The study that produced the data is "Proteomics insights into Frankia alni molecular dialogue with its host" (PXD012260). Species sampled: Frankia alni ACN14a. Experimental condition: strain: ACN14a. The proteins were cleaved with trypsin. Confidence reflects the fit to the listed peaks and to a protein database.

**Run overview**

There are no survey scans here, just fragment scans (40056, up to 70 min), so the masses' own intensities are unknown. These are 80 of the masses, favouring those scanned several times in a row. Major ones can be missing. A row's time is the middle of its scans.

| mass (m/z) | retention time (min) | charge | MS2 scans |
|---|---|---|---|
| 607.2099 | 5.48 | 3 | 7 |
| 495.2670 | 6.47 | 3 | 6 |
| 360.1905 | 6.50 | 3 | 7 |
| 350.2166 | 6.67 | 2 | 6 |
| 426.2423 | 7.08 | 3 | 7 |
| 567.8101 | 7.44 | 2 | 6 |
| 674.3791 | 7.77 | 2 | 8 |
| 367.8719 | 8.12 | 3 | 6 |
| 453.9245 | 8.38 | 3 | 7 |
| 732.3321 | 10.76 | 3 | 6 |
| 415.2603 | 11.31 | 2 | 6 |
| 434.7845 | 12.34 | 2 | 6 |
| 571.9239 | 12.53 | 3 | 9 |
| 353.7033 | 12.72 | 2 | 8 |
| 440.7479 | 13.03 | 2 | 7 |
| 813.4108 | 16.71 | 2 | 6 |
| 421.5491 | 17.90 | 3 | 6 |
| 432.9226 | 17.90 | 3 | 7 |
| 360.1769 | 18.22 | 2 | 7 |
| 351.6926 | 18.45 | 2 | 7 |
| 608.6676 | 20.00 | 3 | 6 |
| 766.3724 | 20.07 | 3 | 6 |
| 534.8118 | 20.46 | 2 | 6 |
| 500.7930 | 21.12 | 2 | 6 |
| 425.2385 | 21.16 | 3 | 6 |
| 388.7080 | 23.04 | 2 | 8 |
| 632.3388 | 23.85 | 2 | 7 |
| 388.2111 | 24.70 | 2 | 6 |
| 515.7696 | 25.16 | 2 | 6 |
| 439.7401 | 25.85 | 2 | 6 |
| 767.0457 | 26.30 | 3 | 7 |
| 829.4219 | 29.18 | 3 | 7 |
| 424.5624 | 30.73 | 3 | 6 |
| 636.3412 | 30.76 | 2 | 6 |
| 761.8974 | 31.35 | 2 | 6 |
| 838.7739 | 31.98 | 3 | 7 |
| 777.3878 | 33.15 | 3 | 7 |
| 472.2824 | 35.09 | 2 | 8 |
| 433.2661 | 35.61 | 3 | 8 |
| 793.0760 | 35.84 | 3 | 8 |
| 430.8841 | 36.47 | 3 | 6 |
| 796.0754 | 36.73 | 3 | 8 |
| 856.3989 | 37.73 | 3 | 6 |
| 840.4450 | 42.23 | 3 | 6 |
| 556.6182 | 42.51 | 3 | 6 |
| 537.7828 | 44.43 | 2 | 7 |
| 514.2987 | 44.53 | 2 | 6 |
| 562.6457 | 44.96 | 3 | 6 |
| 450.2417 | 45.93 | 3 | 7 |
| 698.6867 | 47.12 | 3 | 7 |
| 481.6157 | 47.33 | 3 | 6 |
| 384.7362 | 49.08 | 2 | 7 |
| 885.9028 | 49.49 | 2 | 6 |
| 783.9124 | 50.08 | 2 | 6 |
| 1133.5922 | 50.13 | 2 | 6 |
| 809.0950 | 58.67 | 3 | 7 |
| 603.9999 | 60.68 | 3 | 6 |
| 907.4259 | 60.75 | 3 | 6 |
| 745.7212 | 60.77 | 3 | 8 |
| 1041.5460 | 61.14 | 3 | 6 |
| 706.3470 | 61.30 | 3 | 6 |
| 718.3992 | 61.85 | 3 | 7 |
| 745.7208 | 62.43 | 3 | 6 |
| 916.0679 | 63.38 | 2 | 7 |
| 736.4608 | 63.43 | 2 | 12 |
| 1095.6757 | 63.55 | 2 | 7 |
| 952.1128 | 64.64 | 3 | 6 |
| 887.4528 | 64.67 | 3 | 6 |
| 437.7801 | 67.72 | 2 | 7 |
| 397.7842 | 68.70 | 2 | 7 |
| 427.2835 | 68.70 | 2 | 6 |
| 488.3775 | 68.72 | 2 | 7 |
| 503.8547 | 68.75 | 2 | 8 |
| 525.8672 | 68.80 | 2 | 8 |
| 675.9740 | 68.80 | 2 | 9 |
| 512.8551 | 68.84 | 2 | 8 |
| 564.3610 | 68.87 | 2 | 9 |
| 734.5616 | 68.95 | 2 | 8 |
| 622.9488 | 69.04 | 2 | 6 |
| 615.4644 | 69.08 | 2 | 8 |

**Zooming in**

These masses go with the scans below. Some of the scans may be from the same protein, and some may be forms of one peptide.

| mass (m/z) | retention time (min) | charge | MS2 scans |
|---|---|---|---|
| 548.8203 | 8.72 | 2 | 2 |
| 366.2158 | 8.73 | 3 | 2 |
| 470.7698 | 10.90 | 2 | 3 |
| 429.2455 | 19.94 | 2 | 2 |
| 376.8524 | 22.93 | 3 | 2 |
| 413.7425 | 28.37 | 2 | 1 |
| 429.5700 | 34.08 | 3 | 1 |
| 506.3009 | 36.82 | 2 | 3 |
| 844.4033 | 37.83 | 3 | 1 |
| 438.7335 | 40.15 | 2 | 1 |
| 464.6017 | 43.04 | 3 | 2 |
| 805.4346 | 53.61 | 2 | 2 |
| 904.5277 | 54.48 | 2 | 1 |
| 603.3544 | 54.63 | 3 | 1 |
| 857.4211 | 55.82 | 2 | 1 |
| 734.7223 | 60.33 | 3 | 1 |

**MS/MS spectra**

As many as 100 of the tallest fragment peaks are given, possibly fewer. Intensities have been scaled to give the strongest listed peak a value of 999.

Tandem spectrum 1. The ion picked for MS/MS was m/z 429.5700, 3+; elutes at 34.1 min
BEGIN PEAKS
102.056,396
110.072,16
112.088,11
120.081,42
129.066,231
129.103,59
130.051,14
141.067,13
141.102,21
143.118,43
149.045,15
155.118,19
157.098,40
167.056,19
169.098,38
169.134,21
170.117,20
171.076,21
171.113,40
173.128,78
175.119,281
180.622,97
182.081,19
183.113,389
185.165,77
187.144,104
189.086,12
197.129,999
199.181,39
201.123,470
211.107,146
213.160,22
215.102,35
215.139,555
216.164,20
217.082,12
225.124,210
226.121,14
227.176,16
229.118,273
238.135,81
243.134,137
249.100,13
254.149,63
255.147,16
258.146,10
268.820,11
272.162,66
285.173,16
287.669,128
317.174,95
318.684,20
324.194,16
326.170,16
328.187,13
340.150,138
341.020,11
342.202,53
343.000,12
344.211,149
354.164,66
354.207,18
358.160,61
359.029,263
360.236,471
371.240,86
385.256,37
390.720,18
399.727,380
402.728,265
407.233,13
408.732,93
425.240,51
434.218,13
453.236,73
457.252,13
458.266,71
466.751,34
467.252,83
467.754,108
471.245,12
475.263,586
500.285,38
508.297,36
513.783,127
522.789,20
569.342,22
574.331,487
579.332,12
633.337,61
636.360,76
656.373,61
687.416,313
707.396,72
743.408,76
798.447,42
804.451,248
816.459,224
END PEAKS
Sequence: EIEVELVDGKR
Reliability: 99%
From: CHAD domain-containing protein (FRAAL0601, Q0RT28)
Labelled peaks: 175.119 (y1), 360.236 (y3), 180.622 (y3^2), 475.263 (y4), 238.135 (y4^2), 574.331 (y5), 287.669 (y5^2), 687.416 (y6), 344.211 (y6^2), 816.459 (y7), 408.732 (y7^2), 458.266 (y8^2), 522.789 (y9^2), 579.332 (y10^2), 243.134 (b2), 471.245 (b4), 457.252 (y4-H2O), 798.447 (y7-H2O), 399.727 (y7-H2O^2), 513.783 (y9-H2O^2), 225.124 (b2-H2O), 354.164 (b3-H2O), 453.236 (b4-H2O), 102.056 (a1), 215.139 (a2), 185.165 (int LV-CO), 211.107 (int EV-H2O), 213.160 (int LV), 215.102 (int VD), 229.118 (int EV), 324.194 (int IEV-H2O), 328.187 (int LVD), 340.150 (int EVE-H2O), 342.202 (int IEV), 358.160 (int EVE), 112.088 (Imm-R-NH3)
Further peaks fit a co-eluting peptide: LSGVDLPR [z=2] - 201.123 (b2), 258.146 (b3), 385.256 (y3), 500.285 (y4), 656.373 (y6), 743.408 (y7)

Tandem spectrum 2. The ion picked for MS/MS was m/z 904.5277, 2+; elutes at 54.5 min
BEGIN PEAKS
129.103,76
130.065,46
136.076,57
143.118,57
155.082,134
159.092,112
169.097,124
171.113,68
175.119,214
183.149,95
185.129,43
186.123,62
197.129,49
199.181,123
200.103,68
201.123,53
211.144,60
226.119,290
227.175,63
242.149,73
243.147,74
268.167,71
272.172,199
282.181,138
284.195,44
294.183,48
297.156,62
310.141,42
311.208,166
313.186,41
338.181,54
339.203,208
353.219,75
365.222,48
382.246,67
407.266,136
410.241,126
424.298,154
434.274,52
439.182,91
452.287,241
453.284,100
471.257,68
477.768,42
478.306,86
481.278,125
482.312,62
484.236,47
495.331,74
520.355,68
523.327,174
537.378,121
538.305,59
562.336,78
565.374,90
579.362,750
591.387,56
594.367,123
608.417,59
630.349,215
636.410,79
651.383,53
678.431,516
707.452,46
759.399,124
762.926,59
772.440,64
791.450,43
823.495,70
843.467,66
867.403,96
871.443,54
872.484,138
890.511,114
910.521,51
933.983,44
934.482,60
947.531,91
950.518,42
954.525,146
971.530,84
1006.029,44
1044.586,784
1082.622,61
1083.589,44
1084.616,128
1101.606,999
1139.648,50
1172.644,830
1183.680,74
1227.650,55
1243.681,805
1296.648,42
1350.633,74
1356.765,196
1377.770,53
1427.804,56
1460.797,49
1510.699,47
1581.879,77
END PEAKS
Sequence: LLGPALAAGPGPDVPPLPR
Reliability: 99%
From: CHAD domain-containing protein (FRAAL0601, Q0RT28)
Labelled peaks: 175.119 (y1), 272.172 (y2), 482.312 (y4), 579.362 (y5), 678.431 (y6), 890.511 (y8), 947.531 (y9), 1044.586 (y10), 1101.606 (y11), 1172.644 (y12), 1243.681 (y13), 1356.765 (y14), 1427.804 (y15), 762.926 (y16^2), 1581.879 (y17), 791.450 (y17^2), 227.175 (b2), 284.195 (b3), 452.287 (b5), 565.374 (b6), 636.410 (b7), 707.452 (b8), 562.336 (y5-NH3), 1083.589 (y11-H2O), 434.274 (b5-H2O), 199.181 (a2), 537.378 (a6), 608.417 (a7), 143.118 (int LG-CO), 155.082 (int GP), 169.097 (int PA), 171.113 (int LG), 183.149 (int PL-CO), 185.129 (int AL), 197.129 (int VP), 200.103 (int AAG), 211.144 (int PL), 226.119 (int GPA), 268.167 (int LGP), 282.181 (int PAL), 294.183 (int VPP), 297.156 (int AAGP), 313.186 (int LAAG), 339.203 (int LGPA), 353.219 (int PALA), 407.266 (int VPPL), 481.278 (int PALAAG)
Further peaks fit a co-eluting peptide: AGLSGDAIQYVIM(ox)GHVIQAGTGPITAR [z=3] - 242.149 (b3), 843.467 (y9), 971.530 (y10), 1084.616 (y11), 1183.680 (y12), 1377.770 (y14)

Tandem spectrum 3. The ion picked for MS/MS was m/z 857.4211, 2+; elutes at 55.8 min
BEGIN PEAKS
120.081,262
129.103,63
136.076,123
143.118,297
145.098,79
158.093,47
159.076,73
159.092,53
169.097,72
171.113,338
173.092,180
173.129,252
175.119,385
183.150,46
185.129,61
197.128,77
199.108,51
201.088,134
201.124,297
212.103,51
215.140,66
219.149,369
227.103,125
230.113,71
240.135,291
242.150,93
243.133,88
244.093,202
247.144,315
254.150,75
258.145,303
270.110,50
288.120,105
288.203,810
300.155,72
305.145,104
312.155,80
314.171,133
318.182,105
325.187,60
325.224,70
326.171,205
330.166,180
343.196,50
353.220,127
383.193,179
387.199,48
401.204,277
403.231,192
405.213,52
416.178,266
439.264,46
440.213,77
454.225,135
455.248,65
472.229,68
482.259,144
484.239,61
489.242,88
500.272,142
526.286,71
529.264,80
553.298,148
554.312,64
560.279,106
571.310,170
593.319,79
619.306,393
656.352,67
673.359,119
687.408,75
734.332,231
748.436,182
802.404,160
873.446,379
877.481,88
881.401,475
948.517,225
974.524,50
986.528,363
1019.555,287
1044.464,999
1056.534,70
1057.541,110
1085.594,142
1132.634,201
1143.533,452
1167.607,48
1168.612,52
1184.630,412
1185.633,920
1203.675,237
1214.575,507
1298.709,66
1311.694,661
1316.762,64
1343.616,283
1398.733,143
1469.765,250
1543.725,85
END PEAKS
Sequence: AVSLEAVYFDTDDLR
Reliability: 99%
From: CHAD domain-containing protein (FRAAL0601, Q0RT28)
Labelled peaks: 175.119 (y1), 288.203 (y2), 403.231 (y3), 619.306 (y5), 734.332 (y6), 881.401 (y7), 1044.464 (y8), 1143.533 (y9), 1214.575 (y10), 1343.616 (y11), 1543.725 (y13), 171.113 (b2), 258.145 (b3), 500.272 (b5), 571.310 (b6), 158.093 (y1-NH3), 240.135 (b3-H2O), 353.220 (b4-H2O), 482.259 (b5-H2O), 553.298 (b6-H2O), 143.118 (a2), 300.155 (int EAV), 312.155 (int SLE-H2O), 314.171 (int LEA), 330.166 (int SLE), 401.204 (int SLEA), 120.081 (Imm-F), 136.076 (Imm-Y)

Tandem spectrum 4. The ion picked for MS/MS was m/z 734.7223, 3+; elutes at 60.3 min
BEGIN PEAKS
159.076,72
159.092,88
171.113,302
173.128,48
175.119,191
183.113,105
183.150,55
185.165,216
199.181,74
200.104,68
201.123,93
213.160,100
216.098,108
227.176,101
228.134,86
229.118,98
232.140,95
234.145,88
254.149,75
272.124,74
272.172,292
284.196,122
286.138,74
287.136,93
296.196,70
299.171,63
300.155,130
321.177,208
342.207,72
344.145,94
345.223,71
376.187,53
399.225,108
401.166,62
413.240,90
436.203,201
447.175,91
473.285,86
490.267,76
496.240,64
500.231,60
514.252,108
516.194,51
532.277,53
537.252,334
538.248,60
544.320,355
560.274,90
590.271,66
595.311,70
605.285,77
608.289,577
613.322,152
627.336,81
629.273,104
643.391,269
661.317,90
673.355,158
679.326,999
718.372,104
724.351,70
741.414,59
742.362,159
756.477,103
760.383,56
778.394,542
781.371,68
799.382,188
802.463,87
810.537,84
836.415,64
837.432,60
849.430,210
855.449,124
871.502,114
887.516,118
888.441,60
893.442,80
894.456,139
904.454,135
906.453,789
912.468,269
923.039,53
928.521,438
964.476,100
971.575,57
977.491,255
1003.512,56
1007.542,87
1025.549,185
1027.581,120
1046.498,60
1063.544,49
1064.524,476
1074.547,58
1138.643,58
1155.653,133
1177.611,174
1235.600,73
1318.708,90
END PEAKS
Sequence: GLLDDVGELLLSAGAVAATDSSK
Reliability: 98%
From: CHAD domain-containing protein (FRAAL0601, Q0RT28)
Labelled peaks: 234.145 (y2), 321.177 (y3), 436.203 (y4), 537.252 (y5), 608.289 (y6), 679.326 (y7), 778.394 (y8), 849.430 (y9), 906.453 (y10), 977.491 (y11), 1064.524 (y12), 1177.611 (y13), 171.113 (b2), 284.196 (b3), 399.225 (b4), 514.252 (b5), 613.322 (b6), 799.382 (b8), 912.468 (b9), 1025.549 (b10), 1138.643 (b11), 661.317 (y7-H2O), 760.383 (y8-H2O), 888.441 (y10-H2O), 496.240 (b5-H2O), 595.311 (b6-H2O), 781.371 (b8-H2O), 894.456 (b9-H2O), 1007.542 (b10-H2O), 159.076 (int SA), 173.128 (int LS-CO), 183.113 (int LS-H2O), 199.181 (int LL-CO), 200.104 (int AGA), 201.123 (int LS), 216.098 (int SAG), 227.176 (int LL), 228.134 (int GAV), 229.118 (int LD), 272.124 (int DVG), 286.138 (int VGE), 287.136 (int SAGA), 299.171 (int AGAV), 300.155 (int GEL), 344.145 (int LDD), 401.166 (int DVGE), 413.240 (int GELL)

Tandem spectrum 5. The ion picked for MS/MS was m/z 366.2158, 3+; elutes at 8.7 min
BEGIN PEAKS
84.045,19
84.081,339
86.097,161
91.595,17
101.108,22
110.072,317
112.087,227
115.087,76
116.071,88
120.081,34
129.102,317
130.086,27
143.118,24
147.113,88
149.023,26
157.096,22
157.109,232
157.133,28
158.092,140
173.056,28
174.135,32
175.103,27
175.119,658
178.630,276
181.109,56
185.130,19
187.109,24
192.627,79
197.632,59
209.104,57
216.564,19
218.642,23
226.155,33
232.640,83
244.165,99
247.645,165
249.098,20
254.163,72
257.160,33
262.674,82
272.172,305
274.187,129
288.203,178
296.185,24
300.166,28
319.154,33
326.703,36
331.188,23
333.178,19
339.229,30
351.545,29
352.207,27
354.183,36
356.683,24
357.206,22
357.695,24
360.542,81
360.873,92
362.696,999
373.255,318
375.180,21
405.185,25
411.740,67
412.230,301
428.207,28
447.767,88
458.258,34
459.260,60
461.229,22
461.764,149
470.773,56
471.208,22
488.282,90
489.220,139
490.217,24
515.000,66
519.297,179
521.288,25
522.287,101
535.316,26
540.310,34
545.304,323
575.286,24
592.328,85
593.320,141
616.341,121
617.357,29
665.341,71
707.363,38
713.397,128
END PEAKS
Sequence: RRAPAGDVVR
Reliability: 99%
From: CHAD domain-containing protein (FRAAL0601, Q0RT28)
Labelled peaks: 175.119 (y1), 274.187 (y2), 373.255 (y3), 488.282 (y4), 545.304 (y5), 616.341 (y6), 713.397 (y7), 470.773 (y9^2), 157.109 (b2^2), 192.627 (b3^2), 362.696 (b7^2), 412.230 (b8^2), 461.764 (b9^2), 158.092 (y1-NH3), 257.160 (y2-NH3), 296.185 (b2-NH3), 232.640 (b4-NH3^2), 535.316 (b5-NH3), 592.328 (b6-NH3), 707.363 (b7-NH3), 354.183 (b7-NH3^2), 360.542 (prec-NH3^3), 173.056 (int GD), 112.087 (Imm-R-NH3), 360.873 (prec-NH3^3 13C)

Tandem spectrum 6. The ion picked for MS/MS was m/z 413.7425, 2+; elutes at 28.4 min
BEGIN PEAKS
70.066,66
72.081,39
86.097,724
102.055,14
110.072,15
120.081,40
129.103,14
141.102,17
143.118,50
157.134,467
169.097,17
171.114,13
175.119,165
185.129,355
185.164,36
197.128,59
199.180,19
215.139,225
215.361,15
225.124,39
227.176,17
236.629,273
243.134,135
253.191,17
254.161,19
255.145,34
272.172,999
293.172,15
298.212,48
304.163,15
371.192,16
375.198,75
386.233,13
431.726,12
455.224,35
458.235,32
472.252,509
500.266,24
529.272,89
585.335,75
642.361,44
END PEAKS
Sequence: ALLAADPR
Reliability: 99%
From: CHAD domain-containing protein (FRAAL0601, Q0RT28)
Labelled peaks: 175.119 (y1), 272.172 (y2), 458.235 (y4), 529.272 (y5), 642.361 (y6), 185.129 (b2), 298.212 (b3), 254.161 (y2-H2O), 255.145 (y2-NH3), 157.134 (a2), 199.180 (int LL-CO), 227.176 (int LL), 371.192 (int LAAD), 70.066 (Imm-P), 86.097 (Imm-L/I)

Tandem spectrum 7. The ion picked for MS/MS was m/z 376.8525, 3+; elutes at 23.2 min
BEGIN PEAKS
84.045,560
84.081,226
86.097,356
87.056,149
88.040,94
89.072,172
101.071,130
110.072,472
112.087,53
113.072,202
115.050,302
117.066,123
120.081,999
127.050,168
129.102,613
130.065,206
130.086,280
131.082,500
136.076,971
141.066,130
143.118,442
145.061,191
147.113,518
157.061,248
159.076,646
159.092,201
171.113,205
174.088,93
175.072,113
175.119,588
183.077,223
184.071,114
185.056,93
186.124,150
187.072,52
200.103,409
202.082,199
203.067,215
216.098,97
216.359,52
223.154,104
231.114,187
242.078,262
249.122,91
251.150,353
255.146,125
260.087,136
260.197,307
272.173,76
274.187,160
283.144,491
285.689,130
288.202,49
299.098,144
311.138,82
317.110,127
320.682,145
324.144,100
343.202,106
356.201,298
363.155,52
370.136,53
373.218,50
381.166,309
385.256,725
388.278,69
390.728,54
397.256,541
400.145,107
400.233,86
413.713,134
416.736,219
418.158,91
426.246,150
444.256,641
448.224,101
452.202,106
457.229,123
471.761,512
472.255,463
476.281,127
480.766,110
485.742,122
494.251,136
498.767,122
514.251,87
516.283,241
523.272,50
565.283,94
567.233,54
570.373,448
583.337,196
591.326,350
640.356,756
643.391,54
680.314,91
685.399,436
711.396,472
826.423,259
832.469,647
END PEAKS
Sequence: TGGSDAGWHLK
Reliability: 99%
From: CHAD domain-containing protein (FRAAL0601, Q0RT28)
Labelled peaks: 147.113 (y1), 260.197 (y2), 397.256 (y3), 583.337 (y4), 640.356 (y5), 320.682 (y5^2), 711.396 (y6), 356.201 (y6^2), 826.423 (y7), 413.713 (y7^2), 457.229 (y8^2), 485.742 (y9^2), 514.251 (y10^2), 159.076 (b2), 216.098 (b3), 418.158 (b5), 129.102 (y1-H2O), 130.086 (y1-NH3), 448.224 (y8-H2O^2), 141.066 (b2-H2O), 400.145 (b5-H2O), 131.082 (a2), 184.071 (int GGS-H2O), 202.082 (int GGS), 242.078 (int GSD-H2O), 260.087 (int GSD), 317.110 (int GGSD), 381.166 (int GWH), 452.202 (int AGWH), 494.251 (int GWHL), 84.081 (Imm-K-NH3), 86.097 (Imm-L/I), 88.040 (Imm-D), 110.072 (Imm-H), 159.092 (Imm-W)
Further peaks fit a co-eluting peptide: VAQFDGKPLR [z=3] - 171.113 (b2), 175.119 (y1), 288.202 (y2), 385.256 (y3), 570.373 (y5), 685.399 (y6), 832.469 (y7)

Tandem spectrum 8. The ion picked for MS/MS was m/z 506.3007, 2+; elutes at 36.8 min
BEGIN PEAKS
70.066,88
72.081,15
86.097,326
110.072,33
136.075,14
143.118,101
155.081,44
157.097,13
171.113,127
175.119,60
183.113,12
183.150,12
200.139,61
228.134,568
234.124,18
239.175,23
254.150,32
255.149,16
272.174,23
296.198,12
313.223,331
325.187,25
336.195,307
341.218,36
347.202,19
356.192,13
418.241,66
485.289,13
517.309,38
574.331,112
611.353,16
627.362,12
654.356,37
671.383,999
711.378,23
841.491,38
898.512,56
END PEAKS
Sequence: LGGLPGVATAR
Reliability: 99%
From: CHAD domain-containing protein (FRAAL0601, Q0RT28)
Labelled peaks: 175.119 (y1), 347.202 (y3), 418.241 (y4), 517.309 (y5), 574.331 (y6), 671.383 (y7), 336.195 (y7^2), 841.491 (y9), 898.512 (y10), 171.113 (b2), 228.134 (b3), 341.218 (b4), 654.356 (y7-NH3), 143.118 (a2), 200.139 (a3), 313.223 (a4), 155.081 (int PG), 157.097 (int GV), 254.150 (int PGV), 325.187 (int GGLP), 70.066 (Imm-P), 72.081 (Imm-V), 86.097 (Imm-L/I)

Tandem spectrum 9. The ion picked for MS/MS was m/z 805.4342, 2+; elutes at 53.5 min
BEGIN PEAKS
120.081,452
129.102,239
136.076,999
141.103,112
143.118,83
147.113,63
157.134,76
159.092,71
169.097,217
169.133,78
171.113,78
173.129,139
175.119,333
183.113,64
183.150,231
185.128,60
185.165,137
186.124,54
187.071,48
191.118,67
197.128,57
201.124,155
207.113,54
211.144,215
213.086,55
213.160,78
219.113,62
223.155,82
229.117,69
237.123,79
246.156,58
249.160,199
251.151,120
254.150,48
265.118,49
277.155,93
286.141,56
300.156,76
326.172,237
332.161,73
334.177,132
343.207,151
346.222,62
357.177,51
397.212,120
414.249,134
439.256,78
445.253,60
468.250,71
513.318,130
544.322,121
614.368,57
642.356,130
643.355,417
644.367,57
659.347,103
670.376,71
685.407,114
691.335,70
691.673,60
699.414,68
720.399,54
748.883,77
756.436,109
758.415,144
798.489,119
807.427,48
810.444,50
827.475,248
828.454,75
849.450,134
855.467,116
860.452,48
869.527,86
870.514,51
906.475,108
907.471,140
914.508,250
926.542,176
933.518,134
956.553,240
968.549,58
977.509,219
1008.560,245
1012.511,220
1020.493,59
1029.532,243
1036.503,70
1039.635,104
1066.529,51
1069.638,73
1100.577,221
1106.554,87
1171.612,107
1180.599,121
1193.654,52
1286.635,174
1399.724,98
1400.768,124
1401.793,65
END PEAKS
Sequence: LPLDAADGVVDVAAGAR
Reliability: 99%
From: CHAD domain-containing protein (FRAAL0601, Q0RT28)
Labelled peaks: 175.119 (y1), 246.156 (y2), 445.253 (y5), 544.322 (y6), 659.347 (y7), 758.415 (y8), 914.508 (y10), 1029.532 (y11), 1100.577 (y12), 1171.612 (y13), 1286.635 (y14), 1399.724 (y15), 748.883 (y16^2), 211.144 (b2), 439.256 (b4), 1012.511 (y11-NH3), 183.150 (a2), 286.141 (int DVA), 300.156 (int LDA), 326.172 (int PLD), 357.177 (int DVAA), 397.212 (int PLDA), 468.250 (int PLDAA)
Further peaks fit a co-eluting peptide: SLADGQLVALPGGGSLR [z=2] - 201.124 (b2), 643.355 (y7), 756.436 (y8), 827.475 (y9), 926.542 (y10), 968.549 (b10), 1039.635 (y11)

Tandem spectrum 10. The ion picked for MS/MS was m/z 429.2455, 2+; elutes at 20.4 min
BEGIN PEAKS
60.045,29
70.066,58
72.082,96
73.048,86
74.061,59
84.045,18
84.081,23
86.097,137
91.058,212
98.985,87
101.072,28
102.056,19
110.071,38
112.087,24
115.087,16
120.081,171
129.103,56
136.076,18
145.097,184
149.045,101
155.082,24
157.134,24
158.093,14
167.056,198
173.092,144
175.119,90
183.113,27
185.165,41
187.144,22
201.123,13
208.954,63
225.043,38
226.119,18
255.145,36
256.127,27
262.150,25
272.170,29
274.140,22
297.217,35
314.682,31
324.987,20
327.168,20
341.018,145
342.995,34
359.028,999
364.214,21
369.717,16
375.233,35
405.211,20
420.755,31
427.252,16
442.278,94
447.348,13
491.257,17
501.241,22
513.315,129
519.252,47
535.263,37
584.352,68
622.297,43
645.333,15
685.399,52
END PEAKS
Sequence: TATAAGLPR
Reliability: 99%
From: WD-repeat protein (FRAAL3617, Q0RJQ2)
Labelled peaks: 175.119 (y1), 272.170 (y2), 442.278 (y4), 513.315 (y5), 584.352 (y6), 685.399 (y7), 173.092 (b2), 274.140 (b3), 158.093 (y1-NH3), 255.145 (y2-NH3), 369.717 (y8-H2O^2), 155.082 (b2-H2O), 256.127 (b3-H2O), 327.168 (b4-H2O), 74.061 (a1), 145.097 (a2), 70.066 (Imm-P), 86.097 (Imm-L/I), 112.087 (Imm-R-NH3)

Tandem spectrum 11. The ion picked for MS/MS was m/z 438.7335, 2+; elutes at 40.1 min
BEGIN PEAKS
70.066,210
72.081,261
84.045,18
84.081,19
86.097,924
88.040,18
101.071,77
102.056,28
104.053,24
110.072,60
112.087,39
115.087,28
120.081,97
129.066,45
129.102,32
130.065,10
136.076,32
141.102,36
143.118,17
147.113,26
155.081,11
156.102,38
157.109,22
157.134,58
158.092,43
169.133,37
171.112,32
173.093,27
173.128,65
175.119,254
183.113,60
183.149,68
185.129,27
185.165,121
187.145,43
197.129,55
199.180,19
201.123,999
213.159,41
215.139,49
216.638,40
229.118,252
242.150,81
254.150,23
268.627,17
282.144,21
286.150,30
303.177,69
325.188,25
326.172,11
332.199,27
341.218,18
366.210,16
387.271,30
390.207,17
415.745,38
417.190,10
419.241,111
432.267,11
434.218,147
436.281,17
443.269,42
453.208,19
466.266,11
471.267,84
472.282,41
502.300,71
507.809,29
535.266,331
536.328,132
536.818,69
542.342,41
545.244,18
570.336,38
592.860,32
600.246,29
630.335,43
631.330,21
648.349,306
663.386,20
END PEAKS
Sequence: DILTMGAR
Reliability: 85%
Labelled peaks: 175.119 (y1), 303.177 (y3), 434.218 (y4), 535.266 (y5), 648.349 (y6), 229.118 (b2), 157.109 (y1-H2O), 158.092 (y1-NH3), 286.150 (y3-NH3), 417.190 (y4-NH3), 630.335 (y6-H2O), 88.040 (a1), 201.123 (a2), 101.071 (int GA-CO), 129.066 (int GA), 187.145 (int LT-CO), 197.129 (int LT-H2O), 215.139 (int LT), 86.097 (Imm-L/I), 104.053 (Imm-M), 112.087 (Imm-R-NH3)

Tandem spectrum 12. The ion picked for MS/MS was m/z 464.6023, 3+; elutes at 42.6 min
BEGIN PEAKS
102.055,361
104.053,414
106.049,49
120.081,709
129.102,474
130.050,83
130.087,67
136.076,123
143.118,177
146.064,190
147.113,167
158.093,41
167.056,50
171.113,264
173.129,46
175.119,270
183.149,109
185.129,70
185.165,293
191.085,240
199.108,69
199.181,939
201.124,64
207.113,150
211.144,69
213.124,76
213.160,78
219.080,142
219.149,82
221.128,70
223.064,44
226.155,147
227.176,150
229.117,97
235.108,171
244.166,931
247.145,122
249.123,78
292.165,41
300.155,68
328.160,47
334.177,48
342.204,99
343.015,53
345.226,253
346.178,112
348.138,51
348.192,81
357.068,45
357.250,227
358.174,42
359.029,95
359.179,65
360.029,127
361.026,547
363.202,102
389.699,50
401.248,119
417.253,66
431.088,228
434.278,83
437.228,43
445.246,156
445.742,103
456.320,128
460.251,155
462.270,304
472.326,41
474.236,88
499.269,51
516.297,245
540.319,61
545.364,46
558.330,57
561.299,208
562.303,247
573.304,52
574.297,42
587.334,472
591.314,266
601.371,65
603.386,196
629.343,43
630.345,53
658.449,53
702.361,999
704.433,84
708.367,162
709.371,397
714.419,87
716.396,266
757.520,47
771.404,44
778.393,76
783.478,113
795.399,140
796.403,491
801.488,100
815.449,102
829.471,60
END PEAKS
Sequence: KYAVEPTFVLPK
Reliability: 99%
From: CHAD domain-containing protein (FRAAL0601, Q0RT28)
Labelled peaks: 147.113 (y1), 244.166 (y2), 357.250 (y3), 456.320 (y4), 603.386 (y5), 704.433 (y6), 801.488 (y7), 401.248 (y7^2), 292.165 (b2), 363.202 (b3), 462.270 (b4), 591.314 (b5), 129.102 (y1-H2O), 130.087 (y1-NH3), 226.155 (y2-H2O), 783.478 (y7-H2O), 346.178 (b3-NH3), 445.246 (b4-NH3), 573.304 (b5-H2O), 771.404 (b7-H2O), 434.278 (a4), 300.155 (int AVE), 334.177 (int YAV), 348.192 (int TFV), 558.330 (int PTFVL), 102.055 (Imm-E), 120.081 (Imm-F), 136.076 (Imm-Y)
Further peaks fit a co-eluting peptide: MSFTDLGR [z=2] - 175.119 (y1), 219.080 (b2), 345.226 (y3), 460.251 (y4), 561.299 (y5), 708.367 (y6), 795.399 (y7)

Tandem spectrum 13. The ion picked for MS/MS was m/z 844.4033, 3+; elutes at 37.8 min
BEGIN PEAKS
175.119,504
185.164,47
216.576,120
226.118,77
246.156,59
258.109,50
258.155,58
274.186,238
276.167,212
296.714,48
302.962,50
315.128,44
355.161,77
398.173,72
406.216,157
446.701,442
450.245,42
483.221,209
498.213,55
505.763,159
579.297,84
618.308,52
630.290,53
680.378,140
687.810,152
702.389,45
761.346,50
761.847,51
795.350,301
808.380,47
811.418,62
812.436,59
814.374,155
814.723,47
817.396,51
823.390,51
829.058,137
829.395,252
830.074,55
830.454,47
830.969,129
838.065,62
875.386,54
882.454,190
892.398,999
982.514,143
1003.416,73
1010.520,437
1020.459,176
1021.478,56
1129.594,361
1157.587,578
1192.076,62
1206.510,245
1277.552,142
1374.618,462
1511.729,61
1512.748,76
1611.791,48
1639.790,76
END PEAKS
Sequence: AGARPVQMAQFPAGEQPPAEYC(cam)R
Reliability: 99%
From: WD-repeat protein (FRAAL3617, Q0RJQ2)
Labelled peaks: 175.119 (y1), 498.213 (y3), 795.350 (y6), 398.173 (y6^2), 892.398 (y7), 446.701 (y7^2), 1020.459 (y8), 1206.510 (y10), 1277.552 (y11), 1374.618 (y12), 687.810 (y12^2), 761.346 (y13^2), 680.378 (b7), 811.418 (b8), 406.216 (b8^2), 882.454 (b9), 1010.520 (b10), 505.763 (b10^2), 1157.587 (b11), 579.297 (b11^2), 1511.729 (b15), 1639.790 (b16), 875.386 (y7-NH3), 1003.416 (y8-NH3), 1129.594 (a11), 226.118 (int QP), 258.109 (int EQ), 315.128 (int GEQ), 355.161 (int EQP), 483.221 (int PAGEQ), 761.847 (y13^2 13C)

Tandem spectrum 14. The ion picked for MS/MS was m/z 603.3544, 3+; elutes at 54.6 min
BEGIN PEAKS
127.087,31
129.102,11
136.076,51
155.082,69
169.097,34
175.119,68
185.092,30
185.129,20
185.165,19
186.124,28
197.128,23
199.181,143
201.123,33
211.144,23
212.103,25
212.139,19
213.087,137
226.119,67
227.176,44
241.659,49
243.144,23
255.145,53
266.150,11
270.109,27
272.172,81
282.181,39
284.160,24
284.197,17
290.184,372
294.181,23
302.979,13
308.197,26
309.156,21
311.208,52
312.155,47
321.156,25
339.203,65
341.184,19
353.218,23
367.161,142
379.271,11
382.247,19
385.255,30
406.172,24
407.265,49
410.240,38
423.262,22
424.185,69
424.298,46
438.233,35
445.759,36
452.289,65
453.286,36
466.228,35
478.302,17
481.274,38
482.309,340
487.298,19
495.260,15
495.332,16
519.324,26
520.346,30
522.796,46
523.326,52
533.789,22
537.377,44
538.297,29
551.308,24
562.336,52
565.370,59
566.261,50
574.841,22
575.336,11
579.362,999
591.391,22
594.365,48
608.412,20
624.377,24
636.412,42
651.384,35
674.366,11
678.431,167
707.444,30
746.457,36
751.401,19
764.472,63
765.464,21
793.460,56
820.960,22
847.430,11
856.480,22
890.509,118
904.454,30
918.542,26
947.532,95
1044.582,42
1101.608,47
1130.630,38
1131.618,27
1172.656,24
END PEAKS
The same neutral mass as scan 2, in a different charge state and at about the same time. Shared peaks include that scan's y2, y4, y5, y6, y8, y9, y10 and y11.
Sequence: LLGPALAAGPGPDVPPLPR
Reliability: 99%
From: CHAD domain-containing protein (FRAAL0601, Q0RT28)
Labelled peaks: 175.119 (y1), 272.172 (y2), 385.255 (y3), 482.309 (y4), 241.659 (y4^2), 579.362 (y5), 290.184 (y5^2), 678.431 (y6), 793.460 (y7), 890.509 (y8), 445.759 (y8^2), 947.532 (y9), 1044.582 (y10), 522.796 (y10^2), 1101.608 (y11), 551.308 (y11^2), 227.176 (b2), 284.197 (b3), 452.289 (b5), 565.370 (b6), 636.412 (b7), 707.444 (b8), 764.472 (b9), 918.542 (b11), 1130.630 (b13), 255.145 (y2-NH3), 562.336 (y5-NH3), 746.457 (b9-H2O), 199.181 (a2), 537.377 (a6), 608.412 (a7), 127.087 (int GP-CO), 155.082 (int GP), 169.097 (int PA), 185.092 (int PD-CO), 185.129 (int AL), 197.128 (int VP), 211.144 (int PL), 212.103 (int GPG), 213.087 (int PD), 226.119 (int GPA), 270.109 (int GPD), 282.181 (int PAL), 294.181 (int VPP), 308.197 (int PPL), 309.156 (int GPGP), 312.155 (int PDV), 339.203 (int LGPA), 353.218 (int PALA), 367.161 (int PGPD), 407.265 (int VPPL), 466.228 (int PGPDV), 481.274 (int PALAAG)

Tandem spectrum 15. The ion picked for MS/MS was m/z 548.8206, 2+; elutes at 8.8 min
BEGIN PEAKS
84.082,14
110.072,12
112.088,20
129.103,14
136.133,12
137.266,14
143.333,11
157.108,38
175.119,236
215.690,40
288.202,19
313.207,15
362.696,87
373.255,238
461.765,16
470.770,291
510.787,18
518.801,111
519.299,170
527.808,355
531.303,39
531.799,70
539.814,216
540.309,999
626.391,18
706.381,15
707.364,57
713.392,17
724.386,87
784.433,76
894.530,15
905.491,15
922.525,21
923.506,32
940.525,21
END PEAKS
Same neutral mass as scan 5, in a different charge state and at about the same time. Shared peaks include that scan's b7^2, b9^2, y1, y3, y7 and y9^2.
Sequence: RRAPAGDVVR
Reliability: 99%
From: CHAD domain-containing protein (FRAAL0601, Q0RT28)
Labelled peaks: 175.119 (y1), 373.255 (y3), 713.392 (y7), 784.433 (y8), 940.525 (y9), 470.770 (y9^2), 313.207 (b2), 724.386 (b7), 362.696 (b7^2), 922.525 (b9), 461.765 (b9^2), 157.108 (y1-H2O), 923.506 (y9-NH3), 706.381 (b7-H2O), 707.364 (b7-NH3), 905.491 (b9-NH3), 894.530 (a9), 539.814 (prec-H2O^2), 540.309 (prec-NH3^2), 112.088 (Imm-R-NH3)

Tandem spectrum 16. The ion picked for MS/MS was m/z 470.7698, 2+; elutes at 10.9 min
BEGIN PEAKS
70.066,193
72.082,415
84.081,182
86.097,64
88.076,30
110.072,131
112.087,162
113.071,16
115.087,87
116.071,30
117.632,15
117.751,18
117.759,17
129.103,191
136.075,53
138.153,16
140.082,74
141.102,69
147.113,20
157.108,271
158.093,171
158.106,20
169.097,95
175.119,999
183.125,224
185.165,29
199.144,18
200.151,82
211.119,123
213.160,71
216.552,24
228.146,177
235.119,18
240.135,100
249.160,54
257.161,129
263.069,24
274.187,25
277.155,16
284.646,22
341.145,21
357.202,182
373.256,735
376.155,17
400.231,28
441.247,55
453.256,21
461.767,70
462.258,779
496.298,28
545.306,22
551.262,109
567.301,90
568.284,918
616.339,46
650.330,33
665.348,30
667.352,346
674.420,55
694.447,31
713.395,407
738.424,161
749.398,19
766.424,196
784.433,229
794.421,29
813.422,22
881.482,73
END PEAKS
Compared with scan 5, the neutral mass is about 156.10 Da lighter. Recurring here: scan 5's y1, y2, y3, y5, y6 and y7. Shifted by that mass, divided by the ion's charge: that scan's b7^2 to 284.646 (b6^2 here).
Sequence: RAPAGDVVR
Reliability: 99%
From: CHAD domain-containing protein (FRAAL0601, Q0RT28)
Labelled peaks: 175.119 (y1), 274.187 (y2), 373.256 (y3), 545.306 (y5), 616.339 (y6), 713.395 (y7), 357.202 (y7^2), 784.433 (y8), 228.146 (b2), 453.256 (b5), 568.284 (b6), 284.646 (b6^2), 667.352 (b7), 766.424 (b8), 157.108 (y1-H2O), 158.093 (y1-NH3), 257.161 (y2-NH3), 211.119 (b2-NH3), 551.262 (b6-NH3), 650.330 (b7-NH3), 749.398 (b8-NH3), 200.151 (a2), 738.424 (a8), 461.767 (prec-H2O^2), 462.258 (prec-NH3^2), 141.102 (int AP-CO), 169.097 (int AP), 199.144 (int VV), 240.135 (int APA), 341.145 (int PAGD), 70.066 (Imm-P), 72.082 (Imm-V), 112.087 (Imm-R-NH3)

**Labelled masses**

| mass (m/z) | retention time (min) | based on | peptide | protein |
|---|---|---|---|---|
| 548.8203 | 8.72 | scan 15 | RRAPAGDVVR | CHAD domain-containing protein (Q0RT28) |
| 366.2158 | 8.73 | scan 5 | RRAPAGDVVR | CHAD domain-containing protein (Q0RT28) |
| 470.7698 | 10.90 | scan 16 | RAPAGDVVR | CHAD domain-containing protein (Q0RT28) |
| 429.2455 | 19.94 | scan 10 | TATAAGLPR | WD-repeat protein (Q0RJQ2) |
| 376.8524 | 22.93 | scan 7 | TGGSDAGWHLK | CHAD domain-containing protein (Q0RT28) |
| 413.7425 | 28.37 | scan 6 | ALLAADPR | CHAD domain-containing protein (Q0RT28) |
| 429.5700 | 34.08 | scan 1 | EIEVELVDGKR | CHAD domain-containing protein (Q0RT28) |
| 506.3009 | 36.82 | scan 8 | LGGLPGVATAR | CHAD domain-containing protein (Q0RT28) |
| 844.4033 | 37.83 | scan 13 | AGARPVQMAQFPAGEQPPAEYC(cam)R | WD-repeat protein (Q0RJQ2) |
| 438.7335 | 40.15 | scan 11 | DILTMGAR | - |
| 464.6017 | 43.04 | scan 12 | KYAVEPTFVLPK | CHAD domain-containing protein (Q0RT28) |
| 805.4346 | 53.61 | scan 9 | LPLDAADGVVDVAAGAR | CHAD domain-containing protein (Q0RT28) |
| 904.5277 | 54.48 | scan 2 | LLGPALAAGPGPDVPPLPR | CHAD domain-containing protein (Q0RT28) |
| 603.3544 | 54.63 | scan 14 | LLGPALAAGPGPDVPPLPR | CHAD domain-containing protein (Q0RT28) |
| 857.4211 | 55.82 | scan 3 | AVSLEAVYFDTDDLR | CHAD domain-containing protein (Q0RT28) |
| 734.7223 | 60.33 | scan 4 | GLLDDVGELLLSAGAVAATDSSK | CHAD domain-containing protein (Q0RT28) |

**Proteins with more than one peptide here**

- Scans 1, 2, 3, 4, 5, 6, 7, 8, 9, 12, 14, 15 and 16: 11 peptides of CHAD domain-containing protein (FRAAL0601, Q0RT28). These scans cover residues 11-33, 37-51, 63-73, 86-102, 169-202, 206-224, 228-237 and 246-253 of its 522 residues.
- Scans 10 and 13: 2 peptides of WD-repeat protein (FRAAL3617, Q0RJQ2). These scans cover residues 90-112 and 154-162 of its 1317 residues.